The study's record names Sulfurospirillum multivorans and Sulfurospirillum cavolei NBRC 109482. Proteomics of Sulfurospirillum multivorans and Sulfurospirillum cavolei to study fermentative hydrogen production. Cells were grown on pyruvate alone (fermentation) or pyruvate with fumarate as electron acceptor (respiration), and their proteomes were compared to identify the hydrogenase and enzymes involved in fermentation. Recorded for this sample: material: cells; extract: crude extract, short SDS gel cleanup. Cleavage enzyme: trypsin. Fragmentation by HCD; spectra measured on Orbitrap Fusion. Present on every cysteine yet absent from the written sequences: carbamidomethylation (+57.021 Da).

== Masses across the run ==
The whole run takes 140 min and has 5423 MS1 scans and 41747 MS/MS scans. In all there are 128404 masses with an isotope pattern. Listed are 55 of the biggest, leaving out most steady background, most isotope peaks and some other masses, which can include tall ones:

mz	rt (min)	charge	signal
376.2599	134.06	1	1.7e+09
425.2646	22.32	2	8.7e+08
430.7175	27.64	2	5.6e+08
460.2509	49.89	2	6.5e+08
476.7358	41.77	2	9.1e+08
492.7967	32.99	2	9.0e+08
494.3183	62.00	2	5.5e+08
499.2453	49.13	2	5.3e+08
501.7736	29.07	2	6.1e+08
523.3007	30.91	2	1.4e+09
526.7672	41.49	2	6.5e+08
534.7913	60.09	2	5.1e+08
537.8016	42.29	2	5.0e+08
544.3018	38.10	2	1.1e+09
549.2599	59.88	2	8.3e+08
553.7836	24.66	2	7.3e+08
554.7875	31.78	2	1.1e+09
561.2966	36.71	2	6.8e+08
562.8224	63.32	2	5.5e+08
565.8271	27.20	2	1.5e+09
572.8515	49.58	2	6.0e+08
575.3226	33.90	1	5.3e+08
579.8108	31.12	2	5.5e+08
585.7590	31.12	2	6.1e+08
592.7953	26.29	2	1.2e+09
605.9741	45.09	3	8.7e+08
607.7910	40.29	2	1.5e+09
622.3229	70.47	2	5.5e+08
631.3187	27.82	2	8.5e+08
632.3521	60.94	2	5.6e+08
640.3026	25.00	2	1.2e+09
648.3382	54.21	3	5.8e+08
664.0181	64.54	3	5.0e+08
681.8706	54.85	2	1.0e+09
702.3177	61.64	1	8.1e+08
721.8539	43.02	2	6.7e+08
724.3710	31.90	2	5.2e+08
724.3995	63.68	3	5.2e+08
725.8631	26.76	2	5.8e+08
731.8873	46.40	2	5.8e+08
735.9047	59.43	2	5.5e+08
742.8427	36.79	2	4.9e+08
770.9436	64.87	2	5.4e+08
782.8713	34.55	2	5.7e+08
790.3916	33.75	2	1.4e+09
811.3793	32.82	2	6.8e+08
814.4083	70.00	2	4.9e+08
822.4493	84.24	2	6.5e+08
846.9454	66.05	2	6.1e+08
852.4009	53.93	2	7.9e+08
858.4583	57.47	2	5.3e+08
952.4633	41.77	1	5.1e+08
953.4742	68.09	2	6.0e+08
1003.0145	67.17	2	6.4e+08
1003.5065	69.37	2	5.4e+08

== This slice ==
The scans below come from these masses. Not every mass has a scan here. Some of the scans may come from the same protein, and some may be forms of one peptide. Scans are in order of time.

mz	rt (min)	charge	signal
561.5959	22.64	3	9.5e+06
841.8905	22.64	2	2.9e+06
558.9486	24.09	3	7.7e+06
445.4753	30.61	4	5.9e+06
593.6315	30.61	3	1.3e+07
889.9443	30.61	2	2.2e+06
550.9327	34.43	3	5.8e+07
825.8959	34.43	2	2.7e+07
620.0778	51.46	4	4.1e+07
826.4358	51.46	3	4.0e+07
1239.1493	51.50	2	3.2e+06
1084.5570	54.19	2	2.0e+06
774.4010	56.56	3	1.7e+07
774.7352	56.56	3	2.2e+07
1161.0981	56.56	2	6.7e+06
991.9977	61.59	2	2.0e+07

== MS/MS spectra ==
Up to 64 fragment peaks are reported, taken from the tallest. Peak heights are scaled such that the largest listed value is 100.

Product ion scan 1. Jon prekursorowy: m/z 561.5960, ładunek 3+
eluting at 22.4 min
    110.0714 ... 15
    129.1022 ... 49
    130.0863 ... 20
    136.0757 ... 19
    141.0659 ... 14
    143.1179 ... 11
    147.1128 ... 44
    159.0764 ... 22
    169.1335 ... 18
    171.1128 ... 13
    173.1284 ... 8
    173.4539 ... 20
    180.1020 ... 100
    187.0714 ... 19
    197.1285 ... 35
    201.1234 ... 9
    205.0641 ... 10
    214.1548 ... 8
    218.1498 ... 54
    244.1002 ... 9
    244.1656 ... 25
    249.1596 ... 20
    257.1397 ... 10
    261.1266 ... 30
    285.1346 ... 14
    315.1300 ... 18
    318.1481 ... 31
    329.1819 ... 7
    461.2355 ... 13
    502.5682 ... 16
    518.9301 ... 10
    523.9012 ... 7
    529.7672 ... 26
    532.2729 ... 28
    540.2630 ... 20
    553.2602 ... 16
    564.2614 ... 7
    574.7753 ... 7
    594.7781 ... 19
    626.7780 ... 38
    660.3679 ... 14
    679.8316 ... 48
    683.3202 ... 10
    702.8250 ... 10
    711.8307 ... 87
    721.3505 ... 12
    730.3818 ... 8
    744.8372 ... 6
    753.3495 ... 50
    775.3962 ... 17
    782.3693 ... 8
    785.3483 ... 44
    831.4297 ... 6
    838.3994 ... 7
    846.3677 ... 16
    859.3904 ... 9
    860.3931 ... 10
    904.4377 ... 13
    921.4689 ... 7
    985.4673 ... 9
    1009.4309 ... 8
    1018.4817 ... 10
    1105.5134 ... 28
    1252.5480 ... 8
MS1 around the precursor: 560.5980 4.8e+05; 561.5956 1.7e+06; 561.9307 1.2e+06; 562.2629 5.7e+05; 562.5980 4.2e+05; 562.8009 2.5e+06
Peptide: IM(+15.99)GLM(+15.99)SNEDKANEAK [very high, 99%]
Source protein: Chaperone protein DnaK (dnaK, A0AA86AMD5)
Labelled peaks:
* 129.1022 = y1-H2O
* 130.0863 = y1-NH3
* 143.1179 = internal GL-CO
* 147.1128 = y1
* 171.1128 = internal GL
* 197.1285 = b2-CH4SO
* 201.1234 = y2-NH3
* 205.0641 = internal M(+15.99)G
* 218.1498 = y2
* 261.1266 = b2
* 315.1300 = internal ANE
* 318.1481 = b3
* 329.1819 = y3-H2O
* 461.2355 = y4
* 523.9012 = y14+++
* 532.2729 = y5
* 540.2630 = prec-CH4SO+++
* 553.2602 = y10++
* 594.7781 = y11-CH4SO++
* 626.7780 = y11++
* 660.3679 = y6
* 679.8316 = y13-CH4SO++
* 683.3202 = y12++
* 702.8250 = y13-H2O++
* 711.8307 = y13++
* 753.3495 = y14-CH4SO++
* 775.3962 = y7
* 785.3483 = y14++
* 904.4377 = y8
* 1018.4817 = y9
* 1105.5134 = y10
* 1252.5480 = y11

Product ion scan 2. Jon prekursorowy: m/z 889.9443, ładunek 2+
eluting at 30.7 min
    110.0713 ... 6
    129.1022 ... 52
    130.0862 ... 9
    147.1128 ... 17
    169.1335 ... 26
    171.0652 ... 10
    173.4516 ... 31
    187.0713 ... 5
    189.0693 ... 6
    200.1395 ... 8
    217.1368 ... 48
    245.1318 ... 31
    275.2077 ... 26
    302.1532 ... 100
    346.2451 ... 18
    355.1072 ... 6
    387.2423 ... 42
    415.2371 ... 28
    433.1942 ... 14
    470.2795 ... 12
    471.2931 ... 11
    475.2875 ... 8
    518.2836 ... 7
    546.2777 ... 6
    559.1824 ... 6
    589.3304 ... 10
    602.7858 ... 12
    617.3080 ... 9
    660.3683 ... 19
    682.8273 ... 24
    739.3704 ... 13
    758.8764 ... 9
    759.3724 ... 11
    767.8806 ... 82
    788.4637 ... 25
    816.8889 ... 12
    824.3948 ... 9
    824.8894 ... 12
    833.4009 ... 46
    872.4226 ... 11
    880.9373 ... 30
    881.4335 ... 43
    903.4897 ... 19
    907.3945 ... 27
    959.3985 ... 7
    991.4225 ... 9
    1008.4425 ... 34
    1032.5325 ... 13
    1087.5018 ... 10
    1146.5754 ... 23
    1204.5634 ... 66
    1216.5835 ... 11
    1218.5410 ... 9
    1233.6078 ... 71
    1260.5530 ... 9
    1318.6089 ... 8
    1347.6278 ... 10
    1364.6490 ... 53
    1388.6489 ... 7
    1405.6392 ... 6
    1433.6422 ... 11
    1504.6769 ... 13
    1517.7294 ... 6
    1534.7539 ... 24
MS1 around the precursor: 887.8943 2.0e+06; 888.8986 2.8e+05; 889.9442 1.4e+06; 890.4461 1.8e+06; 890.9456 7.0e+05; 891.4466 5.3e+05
Peptide: IMGLMSNEDKANEAKK [very high, 99%]
Source protein: Chaperone protein DnaK (dnaK, A0AA86AMD5)
Labelled peaks:
* 129.1022 = y1-H2O
* 130.0862 = y1-NH3
* 147.1128 = y1
* 189.0693 = internal MG
* 200.1395 = internal KA
* 217.1368 = a2
* 245.1318 = b2
* 275.2077 = y2
* 302.1532 = b3
* 346.2451 = y3
* 387.2423 = a4
* 415.2371 = b4
* 433.1942 = internal MGLM
* 475.2875 = y4
* 518.2836 = a5
* 546.2777 = b5
* 589.3304 = y5
* 617.3080 = y11++
* 660.3683 = y6
* 682.8273 = y12++
* 739.3704 = y13++
* 758.8764 = y14-H2O++
* 759.3724 = y14-NH3++
* 767.8806 = y14++
* 788.4637 = y7
* 816.8889 = b15++
* 824.3948 = y15-H2O++
* 824.8894 = y15-NH3++
* 833.4009 = y15++
* 880.9373 = prec-H2O++
* 881.4335 = prec-NH3++
* 903.4897 = y8
* 991.4225 = b9
* 1032.5325 = y9
* 1146.5754 = y10
* 1216.5835 = y11-NH3
* 1233.6078 = y11
* 1347.6278 = y12-NH3
* 1364.6490 = y12
* 1405.6392 = a13
* 1433.6422 = b13
* 1504.6769 = b14
* 1517.7294 = y14-NH3
* 1534.7539 = y14

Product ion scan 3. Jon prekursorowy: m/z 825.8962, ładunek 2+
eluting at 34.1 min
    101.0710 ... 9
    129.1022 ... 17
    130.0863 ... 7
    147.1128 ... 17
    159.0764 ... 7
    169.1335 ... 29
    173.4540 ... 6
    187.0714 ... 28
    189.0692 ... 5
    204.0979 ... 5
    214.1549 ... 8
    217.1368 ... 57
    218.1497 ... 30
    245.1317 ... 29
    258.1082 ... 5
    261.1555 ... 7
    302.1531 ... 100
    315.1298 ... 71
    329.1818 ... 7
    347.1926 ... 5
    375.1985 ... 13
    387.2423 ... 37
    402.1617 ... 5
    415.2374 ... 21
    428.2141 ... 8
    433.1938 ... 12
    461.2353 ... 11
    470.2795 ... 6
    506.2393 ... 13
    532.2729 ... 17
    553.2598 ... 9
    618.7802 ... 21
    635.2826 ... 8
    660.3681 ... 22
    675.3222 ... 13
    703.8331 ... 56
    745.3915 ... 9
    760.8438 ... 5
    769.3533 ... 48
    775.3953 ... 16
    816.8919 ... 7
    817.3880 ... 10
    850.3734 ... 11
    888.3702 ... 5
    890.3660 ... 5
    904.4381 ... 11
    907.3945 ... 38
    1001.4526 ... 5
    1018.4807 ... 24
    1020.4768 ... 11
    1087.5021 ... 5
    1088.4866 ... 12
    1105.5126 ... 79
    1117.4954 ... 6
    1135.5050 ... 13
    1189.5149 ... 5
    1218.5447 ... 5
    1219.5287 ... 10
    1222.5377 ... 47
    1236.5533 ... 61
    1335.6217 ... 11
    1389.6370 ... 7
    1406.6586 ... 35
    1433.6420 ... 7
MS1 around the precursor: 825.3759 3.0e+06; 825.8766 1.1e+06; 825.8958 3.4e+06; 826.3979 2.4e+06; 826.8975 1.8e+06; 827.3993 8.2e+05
Compared with scan 1, the neutral mass is about 31.99 Da lighter. Shared peaks include scan 1's y4, y5, y6, y7, y8, y9, y10 and y10++. Shifted by that mass, divided by the ion's charge: that scan's y14++ to 769.3533.
Peptide: IMGLMSNEDKANEAK [very high, 99%]
Source protein: Chaperone protein DnaK (dnaK, A0AA86AMD5)
Labelled peaks:
* 129.1022 = y1-H2O
* 130.0863 = y1-NH3
* 147.1128 = y1
* 189.0692 = internal MG
* 217.1368 = a2
* 218.1497 = y2
* 245.1317 = b2
* 302.1531 = b3
* 315.1298 = internal ANE
* 329.1818 = y3-H2O
* 347.1926 = y3
* 387.2423 = a4
* 415.2374 = b4
* 433.1938 = internal MGLM
* 461.2353 = y4
* 532.2729 = y5
* 553.2598 = y10++
* 618.7802 = y11++
* 660.3681 = y6
* 675.3222 = y12++
* 703.8331 = y13++
* 760.8438 = y14-NH3++
* 769.3533 = y14++
* 775.3953 = y7
* 816.8919 = prec-H2O++
* 817.3880 = prec-NH3++
* 904.4381 = y8
* 1001.4526 = y9-NH3
* 1018.4807 = y9
* 1087.5021 = y10-H2O
* 1088.4866 = y10-NH3
* 1105.5126 = y10
* 1218.5447 = y11-H2O
* 1219.5287 = y11-NH3
* 1236.5533 = y11
* 1389.6370 = y13-NH3
* 1406.6586 = y13
* 1433.6420 = b13

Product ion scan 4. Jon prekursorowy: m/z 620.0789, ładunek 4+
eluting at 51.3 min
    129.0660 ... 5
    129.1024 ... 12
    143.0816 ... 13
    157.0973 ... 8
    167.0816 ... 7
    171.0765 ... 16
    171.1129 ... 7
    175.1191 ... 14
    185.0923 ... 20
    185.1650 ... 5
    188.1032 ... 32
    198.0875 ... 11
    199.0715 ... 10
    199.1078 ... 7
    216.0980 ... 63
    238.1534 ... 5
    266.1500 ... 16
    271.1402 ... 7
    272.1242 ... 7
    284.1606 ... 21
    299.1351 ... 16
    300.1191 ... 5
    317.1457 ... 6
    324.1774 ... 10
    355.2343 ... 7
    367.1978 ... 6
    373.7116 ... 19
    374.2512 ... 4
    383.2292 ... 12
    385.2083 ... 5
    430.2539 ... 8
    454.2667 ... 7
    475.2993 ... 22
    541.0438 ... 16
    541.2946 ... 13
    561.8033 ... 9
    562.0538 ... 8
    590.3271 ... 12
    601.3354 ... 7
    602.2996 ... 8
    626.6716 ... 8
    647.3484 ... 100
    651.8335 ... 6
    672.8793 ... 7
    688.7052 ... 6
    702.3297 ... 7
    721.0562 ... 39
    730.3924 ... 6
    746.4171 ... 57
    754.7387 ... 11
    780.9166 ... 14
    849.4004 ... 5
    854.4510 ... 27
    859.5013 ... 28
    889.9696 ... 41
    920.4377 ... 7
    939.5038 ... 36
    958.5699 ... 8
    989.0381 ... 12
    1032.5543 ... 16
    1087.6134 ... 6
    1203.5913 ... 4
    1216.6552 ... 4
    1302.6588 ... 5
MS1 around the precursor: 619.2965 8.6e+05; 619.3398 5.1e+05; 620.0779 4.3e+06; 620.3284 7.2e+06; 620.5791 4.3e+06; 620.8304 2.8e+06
Peptide: NTTPSVVAFTDKEEVLVGDTAKR [very high, 99%]
Source protein: Chaperone protein DnaK (dnaK, A0AA86AMD5)
Labelled peaks:
* 129.1024 = internal VG-CO
* 157.0973 = internal VG
* 167.0816 = internal PS-H2O
* 171.1129 = internal VA
* 175.1191 = y1
* 185.0923 = internal PS
* 188.1032 = a2
* 198.0875 = b2-H2O
* 199.0715 = b2-NH3
* 199.1078 = internal TP
* 216.0980 = b2
* 238.1534 = y4++
* 266.1500 = internal PSV-H2O
* 272.1242 = internal VGD
* 284.1606 = internal PSV
* 299.1351 = b3-H2O
* 300.1191 = b3-NH3
* 317.1457 = b3
* 324.1774 = y6++
* 373.7116 = y7++
* 374.2512 = y3
* 383.2292 = internal PSVV
* 385.2083 = internal TPSV
* 430.2539 = y8++
* 454.2667 = internal PSVVA
* 475.2993 = y4
* 541.0438 = y20++++
* 541.2946 = y20++++ isotope
* 590.3271 = y5
* 601.3354 = internal PSVVAF
* 626.6716 = y17+++
* 647.3484 = y6
* 672.8793 = y12++
* 688.7052 = y19+++
* 721.0562 = y20+++
* 730.3924 = y13++
* 746.4171 = y7
* 754.7387 = y21+++
* 780.9166 = y14++
* 854.4510 = y15++
* 859.5013 = y8
* 889.9696 = y16++
* 939.5038 = y17++
* 958.5699 = y9
* 989.0381 = y18++
* 1032.5543 = y19++
* 1087.6134 = y10
* 1216.6552 = y11

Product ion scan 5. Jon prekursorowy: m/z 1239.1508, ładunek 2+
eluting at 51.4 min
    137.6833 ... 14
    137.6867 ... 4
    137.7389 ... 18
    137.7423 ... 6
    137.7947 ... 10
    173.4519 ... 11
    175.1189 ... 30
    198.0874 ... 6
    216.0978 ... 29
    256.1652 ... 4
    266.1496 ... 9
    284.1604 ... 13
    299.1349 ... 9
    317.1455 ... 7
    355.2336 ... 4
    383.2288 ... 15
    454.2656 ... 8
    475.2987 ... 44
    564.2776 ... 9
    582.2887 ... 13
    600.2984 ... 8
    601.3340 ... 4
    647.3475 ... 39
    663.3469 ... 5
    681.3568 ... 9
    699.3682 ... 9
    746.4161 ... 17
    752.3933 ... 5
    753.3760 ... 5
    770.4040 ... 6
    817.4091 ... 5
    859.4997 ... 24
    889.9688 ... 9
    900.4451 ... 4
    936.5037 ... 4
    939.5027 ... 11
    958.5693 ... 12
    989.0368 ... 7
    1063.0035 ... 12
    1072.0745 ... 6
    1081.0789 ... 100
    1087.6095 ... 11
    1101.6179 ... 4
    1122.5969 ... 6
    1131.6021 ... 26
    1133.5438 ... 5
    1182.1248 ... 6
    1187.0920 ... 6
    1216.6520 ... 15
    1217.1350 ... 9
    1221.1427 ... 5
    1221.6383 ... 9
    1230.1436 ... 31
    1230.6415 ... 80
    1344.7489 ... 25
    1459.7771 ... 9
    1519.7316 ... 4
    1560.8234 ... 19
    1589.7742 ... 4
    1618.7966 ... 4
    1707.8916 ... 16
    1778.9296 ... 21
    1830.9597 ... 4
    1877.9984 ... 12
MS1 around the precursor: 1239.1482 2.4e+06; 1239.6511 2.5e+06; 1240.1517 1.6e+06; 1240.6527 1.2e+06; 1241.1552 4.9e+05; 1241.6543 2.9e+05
Same neutral mass as scan 4, in a different charge state and at about the same time. The peaks in common include scan 4's y7, y8, y9, y10, y11, y16++, y17++ and y18++.
Peptide: NTTPSVVAFTDKEEVLVGDTAKR [very high, 99%]
Source protein: Chaperone protein DnaK (dnaK, A0AA86AMD5)
Labelled peaks:
* 175.1189 = y1
* 198.0874 = b2-H2O
* 216.0978 = b2
* 266.1496 = internal PSV-H2O
* 284.1604 = internal PSV
* 299.1349 = b3-H2O
* 317.1455 = b3
* 383.2288 = internal PSVV
* 454.2656 = internal PSVVA
* 475.2987 = y4
* 582.2887 = b6-H2O
* 600.2984 = b6
* 601.3340 = internal PSVVAF
* 647.3475 = y6
* 681.3568 = b7-H2O
* 699.3682 = b7
* 746.4161 = y7
* 752.3933 = b8-H2O
* 753.3760 = b8-NH3
* 770.4040 = b8
* 859.4997 = y8
* 889.9688 = y16++
* 900.4451 = b9-NH3
* 939.5027 = y17++
* 958.5693 = y9
* 989.0368 = y18++
* 1072.0745 = y20-H2O++
* 1081.0789 = y20++
* 1087.6095 = y10
* 1122.5969 = y21-H2O++
* 1131.6021 = y21++
* 1133.5438 = b11
* 1182.1248 = y22++
* 1216.6520 = y11
* 1230.1436 = prec-H2O++
* 1230.6415 = prec-NH3++
* 1344.7489 = y12
* 1459.7771 = y13
* 1519.7316 = b14
* 1560.8234 = y14
* 1618.7966 = b15
* 1707.8916 = y15
* 1778.9296 = y16
* 1830.9597 = b17
* 1877.9984 = y17

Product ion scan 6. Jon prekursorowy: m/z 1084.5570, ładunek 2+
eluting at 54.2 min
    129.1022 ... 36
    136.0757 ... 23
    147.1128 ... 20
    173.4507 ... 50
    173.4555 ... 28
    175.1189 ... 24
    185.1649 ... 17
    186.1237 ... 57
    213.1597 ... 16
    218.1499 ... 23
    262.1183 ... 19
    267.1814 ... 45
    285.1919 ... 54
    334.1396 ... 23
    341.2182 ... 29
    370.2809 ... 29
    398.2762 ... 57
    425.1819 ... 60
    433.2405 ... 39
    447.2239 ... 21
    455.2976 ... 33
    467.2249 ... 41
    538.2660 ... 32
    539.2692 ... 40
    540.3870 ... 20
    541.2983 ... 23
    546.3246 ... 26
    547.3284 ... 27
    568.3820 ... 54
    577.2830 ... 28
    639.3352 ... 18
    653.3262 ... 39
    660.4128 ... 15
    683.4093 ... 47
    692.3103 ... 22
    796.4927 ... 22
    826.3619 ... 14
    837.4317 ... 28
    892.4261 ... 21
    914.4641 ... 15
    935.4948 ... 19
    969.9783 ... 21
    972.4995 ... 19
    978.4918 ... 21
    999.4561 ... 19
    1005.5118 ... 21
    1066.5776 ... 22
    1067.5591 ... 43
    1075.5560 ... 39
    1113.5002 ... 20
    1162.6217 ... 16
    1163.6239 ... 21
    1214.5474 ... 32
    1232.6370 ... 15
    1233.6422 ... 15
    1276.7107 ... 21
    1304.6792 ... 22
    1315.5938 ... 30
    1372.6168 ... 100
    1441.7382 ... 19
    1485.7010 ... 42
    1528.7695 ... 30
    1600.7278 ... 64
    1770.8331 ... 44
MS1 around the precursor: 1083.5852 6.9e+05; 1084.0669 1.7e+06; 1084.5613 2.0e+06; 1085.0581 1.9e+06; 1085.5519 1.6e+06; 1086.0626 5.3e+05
Peptide: GKVIGIDLGTTNSCVSVYER [very high, 99%]
Source protein: Chaperone protein DnaK (dnaK, A0AA86AMD5)
Labelled peaks:
* 136.0757 = immonium Y
* 175.1189 = y1
* 186.1237 = b2
* 267.1814 = b3-H2O
* 285.1919 = b3
* 370.2809 = a4
* 398.2762 = b4
* 455.2976 = b5
* 467.2249 = y3
* 540.3870 = a6
* 568.3820 = b6
* 653.3262 = y5
* 683.4093 = b7
* 796.4927 = b8
* 999.4561 = y8
* 1075.5560 = prec-H2O++
* 1113.5002 = y9
* 1214.5474 = y10
* 1315.5938 = y11
* 1372.6168 = y12
* 1485.7010 = y13
* 1600.7278 = y14
* 1770.8331 = y16
Another precursor seems to contribute: LVQAEVSHANILSIDTEEAK (2+, m/z 1084.06): y1 147.1128, b2 213.1597, y2 218.1499, b3 341.2182, b5 541.2983, y5 577.2830, y6 692.3103, y8 892.4261, b9 935.4948, y9 1005.5118, b11 1162.6217, y11 1232.6370

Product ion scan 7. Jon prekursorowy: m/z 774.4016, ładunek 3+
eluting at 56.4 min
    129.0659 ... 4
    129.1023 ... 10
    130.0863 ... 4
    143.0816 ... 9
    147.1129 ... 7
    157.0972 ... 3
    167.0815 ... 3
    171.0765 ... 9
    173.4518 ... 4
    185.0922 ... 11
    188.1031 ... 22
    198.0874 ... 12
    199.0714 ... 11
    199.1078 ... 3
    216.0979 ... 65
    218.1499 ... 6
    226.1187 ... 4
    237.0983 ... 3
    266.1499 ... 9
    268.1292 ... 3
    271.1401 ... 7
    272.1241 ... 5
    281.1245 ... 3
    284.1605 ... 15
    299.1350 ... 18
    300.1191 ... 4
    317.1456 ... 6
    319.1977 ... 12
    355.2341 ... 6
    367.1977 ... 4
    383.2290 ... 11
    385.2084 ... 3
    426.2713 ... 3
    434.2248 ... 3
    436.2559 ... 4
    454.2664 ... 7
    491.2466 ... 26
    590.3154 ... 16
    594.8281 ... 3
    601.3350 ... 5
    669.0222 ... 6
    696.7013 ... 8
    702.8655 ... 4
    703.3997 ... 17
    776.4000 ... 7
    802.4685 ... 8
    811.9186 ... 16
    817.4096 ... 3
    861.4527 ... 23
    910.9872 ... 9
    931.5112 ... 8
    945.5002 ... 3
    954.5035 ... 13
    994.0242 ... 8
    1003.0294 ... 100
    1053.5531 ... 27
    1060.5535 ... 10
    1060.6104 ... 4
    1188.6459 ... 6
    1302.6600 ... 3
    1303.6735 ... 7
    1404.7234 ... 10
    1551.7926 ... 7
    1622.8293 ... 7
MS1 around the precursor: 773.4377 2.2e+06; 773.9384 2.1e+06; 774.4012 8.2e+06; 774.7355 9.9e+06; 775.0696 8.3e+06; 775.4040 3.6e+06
Compared with scan 4, this peptide measures about 156.10 Da lighter. Recurring here: scan 4's b2 and b3. Shifted by that mass: that scan's y3 to 218.1499 (y2 here), y4 to 319.1977 (y3 here), y5 to 434.2248 (y4 here), y6 to 491.2466 (y5 here), y7 to 590.3154 (y6 here).
Peptide: NTTPSVVAFTDKEEVLVGDTAK [very high, 99%]
Source protein: Chaperone protein DnaK (dnaK, A0AA86AMD5)
Labelled peaks:
* 129.1023 = y1-H2O
* 130.0863 = y1-NH3
* 147.1129 = y1
* 157.0972 = internal VG
* 167.0815 = internal PS-H2O
* 185.0922 = internal PS
* 188.1031 = a2
* 198.0874 = b2-H2O
* 199.0714 = b2-NH3
* 199.1078 = internal TP
* 216.0979 = b2
* 218.1499 = y2
* 266.1499 = internal PSV-H2O
* 272.1241 = internal VGD
* 284.1605 = internal PSV
* 299.1350 = b3-H2O
* 300.1191 = b3-NH3
* 317.1456 = b3
* 319.1977 = y3
* 383.2290 = internal PSVV
* 385.2084 = internal TPSV
* 434.2248 = y4
* 454.2664 = internal PSVVA
* 491.2466 = y5
* 590.3154 = y6
* 594.8281 = y11++
* 601.3350 = internal PSVVAF
* 669.0222 = y19+++
* 702.8655 = y13++
* 703.3997 = y7
* 776.4000 = y14++
* 802.4685 = y8
* 811.9186 = y15++
* 861.4527 = y16++
* 910.9872 = y17++
* 931.5112 = y9
* 945.5002 = y18-H2O++
* 954.5035 = y18++
* 994.0242 = y19-H2O++
* 1003.0294 = y19++
* 1053.5531 = y20++
* 1060.5535 = y10
* 1188.6459 = y11
* 1303.6735 = y12
* 1404.7234 = y13
* 1551.7926 = y14
* 1622.8293 = y15

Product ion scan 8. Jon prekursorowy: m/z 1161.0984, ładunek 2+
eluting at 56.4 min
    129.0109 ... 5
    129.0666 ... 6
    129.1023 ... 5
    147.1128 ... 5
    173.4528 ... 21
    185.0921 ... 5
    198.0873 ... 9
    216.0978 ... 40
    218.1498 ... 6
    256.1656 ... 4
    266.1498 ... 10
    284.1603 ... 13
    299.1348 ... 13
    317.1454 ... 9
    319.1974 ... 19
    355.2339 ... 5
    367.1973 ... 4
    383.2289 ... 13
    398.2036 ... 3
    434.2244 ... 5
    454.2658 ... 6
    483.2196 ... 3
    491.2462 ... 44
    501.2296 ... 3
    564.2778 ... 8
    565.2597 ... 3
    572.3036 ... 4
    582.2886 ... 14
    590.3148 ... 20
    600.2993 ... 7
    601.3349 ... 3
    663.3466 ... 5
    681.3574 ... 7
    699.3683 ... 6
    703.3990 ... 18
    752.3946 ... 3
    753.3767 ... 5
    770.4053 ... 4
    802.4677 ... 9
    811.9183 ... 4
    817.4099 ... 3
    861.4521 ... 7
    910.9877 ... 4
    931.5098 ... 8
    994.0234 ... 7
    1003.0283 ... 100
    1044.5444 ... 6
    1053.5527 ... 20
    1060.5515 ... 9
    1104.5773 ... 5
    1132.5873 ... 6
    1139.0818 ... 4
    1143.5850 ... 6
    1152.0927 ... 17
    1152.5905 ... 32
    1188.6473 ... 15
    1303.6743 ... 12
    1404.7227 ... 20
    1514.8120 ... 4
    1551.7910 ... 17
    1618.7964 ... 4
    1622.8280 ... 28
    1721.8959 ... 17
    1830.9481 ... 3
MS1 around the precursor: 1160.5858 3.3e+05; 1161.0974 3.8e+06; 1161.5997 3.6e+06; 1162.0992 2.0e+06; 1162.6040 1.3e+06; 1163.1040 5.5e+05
Same neutral mass as scan 7, in a different charge state and at about the same time. Recurring here: that scan's y13, y14, y15, y15++, y16++, y17++, y19++ and y20++.
Peptide: NTTPSVVAFTDKEEVLVGDTAK [very high, 99%]
Source protein: Chaperone protein DnaK (dnaK, A0AA86AMD5)
Labelled peaks:
* 129.1023 = y1-H2O
* 147.1128 = y1
* 185.0921 = internal PS
* 198.0873 = b2-H2O
* 216.0978 = b2
* 218.1498 = y2
* 266.1498 = internal PSV-H2O
* 284.1603 = internal PSV
* 299.1348 = b3-H2O
* 317.1454 = b3
* 319.1974 = y3
* 383.2289 = internal PSVV
* 434.2244 = y4
* 454.2658 = internal PSVVA
* 483.2196 = b5-H2O
* 491.2462 = y5
* 501.2296 = b5
* 572.3036 = y6-H2O
* 582.2886 = b6-H2O
* 590.3148 = y6
* 600.2993 = b6
* 601.3349 = internal PSVVAF
* 681.3574 = b7-H2O
* 699.3683 = b7
* 703.3990 = y7
* 752.3946 = b8-H2O
* 753.3767 = b8-NH3
* 770.4053 = b8
* 802.4677 = y8
* 811.9183 = y15++
* 861.4521 = y16++
* 910.9877 = y17++
* 931.5098 = y9
* 994.0234 = y19-H2O++
* 1003.0283 = y19++
* 1044.5444 = y20-H2O++
* 1053.5527 = y20++
* 1060.5515 = y10
* 1152.0927 = prec-H2O++
* 1152.5905 = prec-NH3++
* 1188.6473 = y11
* 1303.6743 = y12
* 1404.7227 = y13
* 1551.7910 = y14
* 1618.7964 = b15
* 1622.8280 = y15
* 1721.8959 = y16
* 1830.9481 = b17

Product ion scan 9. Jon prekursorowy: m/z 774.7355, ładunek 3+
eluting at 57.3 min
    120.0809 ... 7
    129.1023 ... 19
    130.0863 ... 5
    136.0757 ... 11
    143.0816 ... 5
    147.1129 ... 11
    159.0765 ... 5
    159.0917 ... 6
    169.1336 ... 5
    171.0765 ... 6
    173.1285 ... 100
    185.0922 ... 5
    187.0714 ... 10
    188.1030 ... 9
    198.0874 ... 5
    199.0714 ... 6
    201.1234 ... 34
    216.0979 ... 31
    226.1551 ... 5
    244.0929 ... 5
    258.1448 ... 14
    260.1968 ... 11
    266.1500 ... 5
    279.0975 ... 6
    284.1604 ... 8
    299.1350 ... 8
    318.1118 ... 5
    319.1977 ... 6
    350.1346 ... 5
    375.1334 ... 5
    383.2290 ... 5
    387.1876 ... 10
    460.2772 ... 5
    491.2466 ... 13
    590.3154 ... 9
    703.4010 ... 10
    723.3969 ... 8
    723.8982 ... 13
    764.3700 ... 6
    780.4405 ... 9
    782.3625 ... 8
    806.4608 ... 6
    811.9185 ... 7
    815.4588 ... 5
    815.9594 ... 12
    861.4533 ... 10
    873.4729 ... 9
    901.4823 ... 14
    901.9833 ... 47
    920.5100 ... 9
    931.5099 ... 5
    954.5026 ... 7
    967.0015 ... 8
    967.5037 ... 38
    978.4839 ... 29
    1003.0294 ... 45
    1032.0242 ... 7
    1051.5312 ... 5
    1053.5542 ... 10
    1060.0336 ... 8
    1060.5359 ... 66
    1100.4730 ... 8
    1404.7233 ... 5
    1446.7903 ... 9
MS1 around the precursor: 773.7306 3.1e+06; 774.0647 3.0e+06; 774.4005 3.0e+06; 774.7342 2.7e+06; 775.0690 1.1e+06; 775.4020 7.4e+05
Peptide: NTTPSVVAFTDKEEVLVGDTAK selected as M+1 [very high, 99%]
Source protein: Chaperone protein DnaK (dnaK, A0AA86AMD5)
Labelled peaks:
* 120.0809 = immonium F
* 129.1023 = y1-H2O
* 130.0863 = y1-NH3
* 147.1129 = y1
* 185.0922 = internal PS
* 188.1030 = a2
* 198.0874 = b2-H2O
* 199.0714 = b2-NH3
* 201.1234 = y2-NH3
* 216.0979 = b2
* 258.1448 = internal KE
* 266.1500 = internal PSV-H2O
* 284.1604 = internal PSV
* 299.1350 = b3-H2O
* 319.1977 = y3
* 383.2290 = internal PSVV
* 387.1876 = internal KEE
* 491.2466 = y5
* 590.3154 = y6
* 703.4010 = y7
* 811.9185 = y15++
* 861.4533 = y16++
* 901.9833 = y17-H2O++
* 931.5099 = y9
* 954.5026 = y18++
* 1003.0294 = y19++
* 1053.5542 = y20++
* 1404.7233 = y13

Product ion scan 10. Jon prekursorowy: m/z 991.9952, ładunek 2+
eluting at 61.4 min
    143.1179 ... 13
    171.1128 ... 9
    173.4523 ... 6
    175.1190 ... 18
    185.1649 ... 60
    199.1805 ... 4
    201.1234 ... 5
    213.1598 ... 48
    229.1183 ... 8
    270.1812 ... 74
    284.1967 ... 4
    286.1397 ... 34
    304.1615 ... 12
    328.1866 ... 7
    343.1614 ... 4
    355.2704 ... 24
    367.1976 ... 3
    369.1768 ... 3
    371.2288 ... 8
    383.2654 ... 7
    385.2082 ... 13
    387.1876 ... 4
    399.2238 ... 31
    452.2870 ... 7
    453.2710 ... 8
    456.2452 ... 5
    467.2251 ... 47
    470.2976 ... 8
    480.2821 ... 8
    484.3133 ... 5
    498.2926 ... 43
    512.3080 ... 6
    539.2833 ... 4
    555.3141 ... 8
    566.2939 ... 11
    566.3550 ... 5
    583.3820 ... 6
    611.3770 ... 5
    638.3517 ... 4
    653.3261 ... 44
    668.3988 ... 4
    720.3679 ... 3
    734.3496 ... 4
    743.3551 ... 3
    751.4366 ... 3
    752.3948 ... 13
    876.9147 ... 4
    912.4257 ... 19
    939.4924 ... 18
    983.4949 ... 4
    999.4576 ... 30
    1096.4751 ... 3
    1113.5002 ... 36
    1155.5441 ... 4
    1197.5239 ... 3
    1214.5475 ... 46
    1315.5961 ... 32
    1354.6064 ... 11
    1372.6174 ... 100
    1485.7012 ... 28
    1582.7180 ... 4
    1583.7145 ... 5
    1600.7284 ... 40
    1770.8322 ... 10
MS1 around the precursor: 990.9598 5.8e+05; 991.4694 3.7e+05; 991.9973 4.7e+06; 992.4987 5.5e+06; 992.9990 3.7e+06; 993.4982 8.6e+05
Relative to scan 6, the neutral mass is about 185.12 Da lighter. The peaks in common include that scan's y8, y9, y10, y11, y12, y13, y14 and y16. Shifted by that mass: scan 6's b4 to 213.1598 (b2 here), b5 to 270.1812 (b3 here), b6 to 383.2654 (b4 here), b7 to 498.2926 (b5 here), b8 to 611.3770 (b6 here).
Peptide: VIGIDLGTTNSCVSVYER [very high, 99%]
Source protein: Chaperone protein DnaK (dnaK, A0AA86AMD5)
Labelled peaks:
* 143.1179 = internal IG-CO
* 171.1128 = internal IG
* 175.1190 = y1
* 185.1649 = a2
* 201.1234 = internal ID-CO
* 213.1598 = b2
* 229.1183 = internal ID
* 270.1812 = b3
* 284.1967 = internal IGI
* 286.1397 = internal GID
* 304.1615 = y2
* 355.2704 = a4
* 383.2654 = b4
* 387.1876 = internal DLGT
* 399.2238 = internal IGID
* 467.2251 = y3
* 470.2976 = a5
* 480.2821 = b5-H2O
* 498.2926 = b5
* 566.2939 = y4
* 583.3820 = a6
* 611.3770 = b6
* 653.3261 = y5
* 668.3988 = b7
* 734.3496 = y13-H2O++
* 743.3551 = y13++
* 751.4366 = b8-H2O
* 752.3948 = y6
* 876.9147 = y16-H2O++
* 912.4257 = y7
* 999.4576 = y8
* 1096.4751 = y9-NH3
* 1113.5002 = y9
* 1197.5239 = y10-NH3
* 1214.5475 = y10
* 1315.5961 = y11
* 1354.6064 = y12-H2O
* 1372.6174 = y12
* 1485.7012 = y13
* 1582.7180 = y14-H2O
* 1583.7145 = y14-NH3
* 1600.7284 = y14
* 1770.8322 = y16

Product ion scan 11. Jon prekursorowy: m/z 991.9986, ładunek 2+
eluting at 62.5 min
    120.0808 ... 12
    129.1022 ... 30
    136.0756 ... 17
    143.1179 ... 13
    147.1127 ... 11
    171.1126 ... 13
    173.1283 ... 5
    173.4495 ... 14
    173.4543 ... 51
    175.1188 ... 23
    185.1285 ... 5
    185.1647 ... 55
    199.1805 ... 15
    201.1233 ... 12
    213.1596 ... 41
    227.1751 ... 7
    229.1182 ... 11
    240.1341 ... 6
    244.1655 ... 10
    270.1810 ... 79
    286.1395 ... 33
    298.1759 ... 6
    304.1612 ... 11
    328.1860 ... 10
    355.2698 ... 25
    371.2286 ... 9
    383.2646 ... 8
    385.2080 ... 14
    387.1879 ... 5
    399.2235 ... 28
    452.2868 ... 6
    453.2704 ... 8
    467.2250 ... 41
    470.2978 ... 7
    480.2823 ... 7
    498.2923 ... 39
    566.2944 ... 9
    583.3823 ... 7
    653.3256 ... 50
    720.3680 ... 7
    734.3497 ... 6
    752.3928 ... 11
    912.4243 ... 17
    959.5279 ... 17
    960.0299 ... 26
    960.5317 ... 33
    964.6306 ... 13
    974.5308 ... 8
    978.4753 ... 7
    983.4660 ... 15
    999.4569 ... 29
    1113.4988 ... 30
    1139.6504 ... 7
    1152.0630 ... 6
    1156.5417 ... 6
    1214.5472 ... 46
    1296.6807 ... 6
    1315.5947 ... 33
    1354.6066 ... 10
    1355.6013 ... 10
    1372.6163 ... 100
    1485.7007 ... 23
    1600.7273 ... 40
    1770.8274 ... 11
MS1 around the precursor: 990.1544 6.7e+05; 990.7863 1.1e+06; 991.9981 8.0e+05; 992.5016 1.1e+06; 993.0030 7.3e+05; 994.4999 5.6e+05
Same precursor as scan 10. Shared peaks include that scan's y8, y9, y10, y11, y12, y13, y14 and y16.
Peptide: VIGIDLGTTNSCVSVYER [very high, 99%]
Source protein: Chaperone protein DnaK (dnaK, A0AA86AMD5)
Labelled peaks:
* 136.0756 = immonium Y
* 143.1179 = internal IG-CO
* 171.1126 = internal IG
* 175.1188 = y1
* 185.1647 = a2
* 201.1233 = internal ID-CO
* 213.1596 = b2
* 229.1182 = internal ID
* 270.1810 = b3
* 286.1395 = internal GID
* 304.1612 = y2
* 355.2698 = a4
* 383.2646 = b4
* 387.1879 = internal DLGT
* 399.2235 = internal IGID
* 467.2250 = y3
* 470.2978 = a5
* 480.2823 = b5-H2O
* 498.2923 = b5
* 566.2944 = y4
* 653.3256 = y5
* 734.3497 = y13-H2O++
* 752.3928 = y6
* 912.4243 = y7
* 999.4569 = y8
* 1113.4988 = y9
* 1214.5472 = y10
* 1315.5947 = y11
* 1354.6066 = y12-H2O
* 1355.6013 = y12-NH3
* 1372.6163 = y12
* 1485.7007 = y13
* 1600.7273 = y14
* 1770.8274 = y16

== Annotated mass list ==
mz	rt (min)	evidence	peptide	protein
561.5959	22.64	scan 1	IM(+15.99)GLM(+15.99)SNEDKANEAK	dnaK
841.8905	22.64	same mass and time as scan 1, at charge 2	IM(+15.99)GLM(+15.99)SNEDKANEAK	dnaK
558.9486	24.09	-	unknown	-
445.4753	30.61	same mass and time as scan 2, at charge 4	IMGLMSNEDKANEAKK	dnaK
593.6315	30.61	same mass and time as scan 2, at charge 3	IMGLMSNEDKANEAKK	dnaK
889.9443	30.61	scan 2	IMGLMSNEDKANEAKK	dnaK
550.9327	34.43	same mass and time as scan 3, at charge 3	IMGLMSNEDKANEAK	dnaK
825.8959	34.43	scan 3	IMGLMSNEDKANEAK	dnaK
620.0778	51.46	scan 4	NTTPSVVAFTDKEEVLVGDTAKR	dnaK
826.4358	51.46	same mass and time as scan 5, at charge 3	NTTPSVVAFTDKEEVLVGDTAKR	dnaK
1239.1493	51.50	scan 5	NTTPSVVAFTDKEEVLVGDTAKR	dnaK
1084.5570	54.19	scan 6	GKVIGIDLGTTNSCVSVYER	dnaK
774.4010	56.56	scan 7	NTTPSVVAFTDKEEVLVGDTAK	dnaK
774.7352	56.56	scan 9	NTTPSVVAFTDKEEVLVGDTAK selected as M+1	dnaK
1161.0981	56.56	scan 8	NTTPSVVAFTDKEEVLVGDTAK	dnaK
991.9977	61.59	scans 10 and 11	VIGIDLGTTNSCVSVYER	dnaK

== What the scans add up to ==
- Scans 1, 2, 3, 4, 5, 6, 7, 8, 9, 10 and 11: 6 peptides of Chaperone protein DnaK (dnaK, A0AA86AMD5). These scans cover residues 2-21, 34-56 and 72-87 of its 628 residues.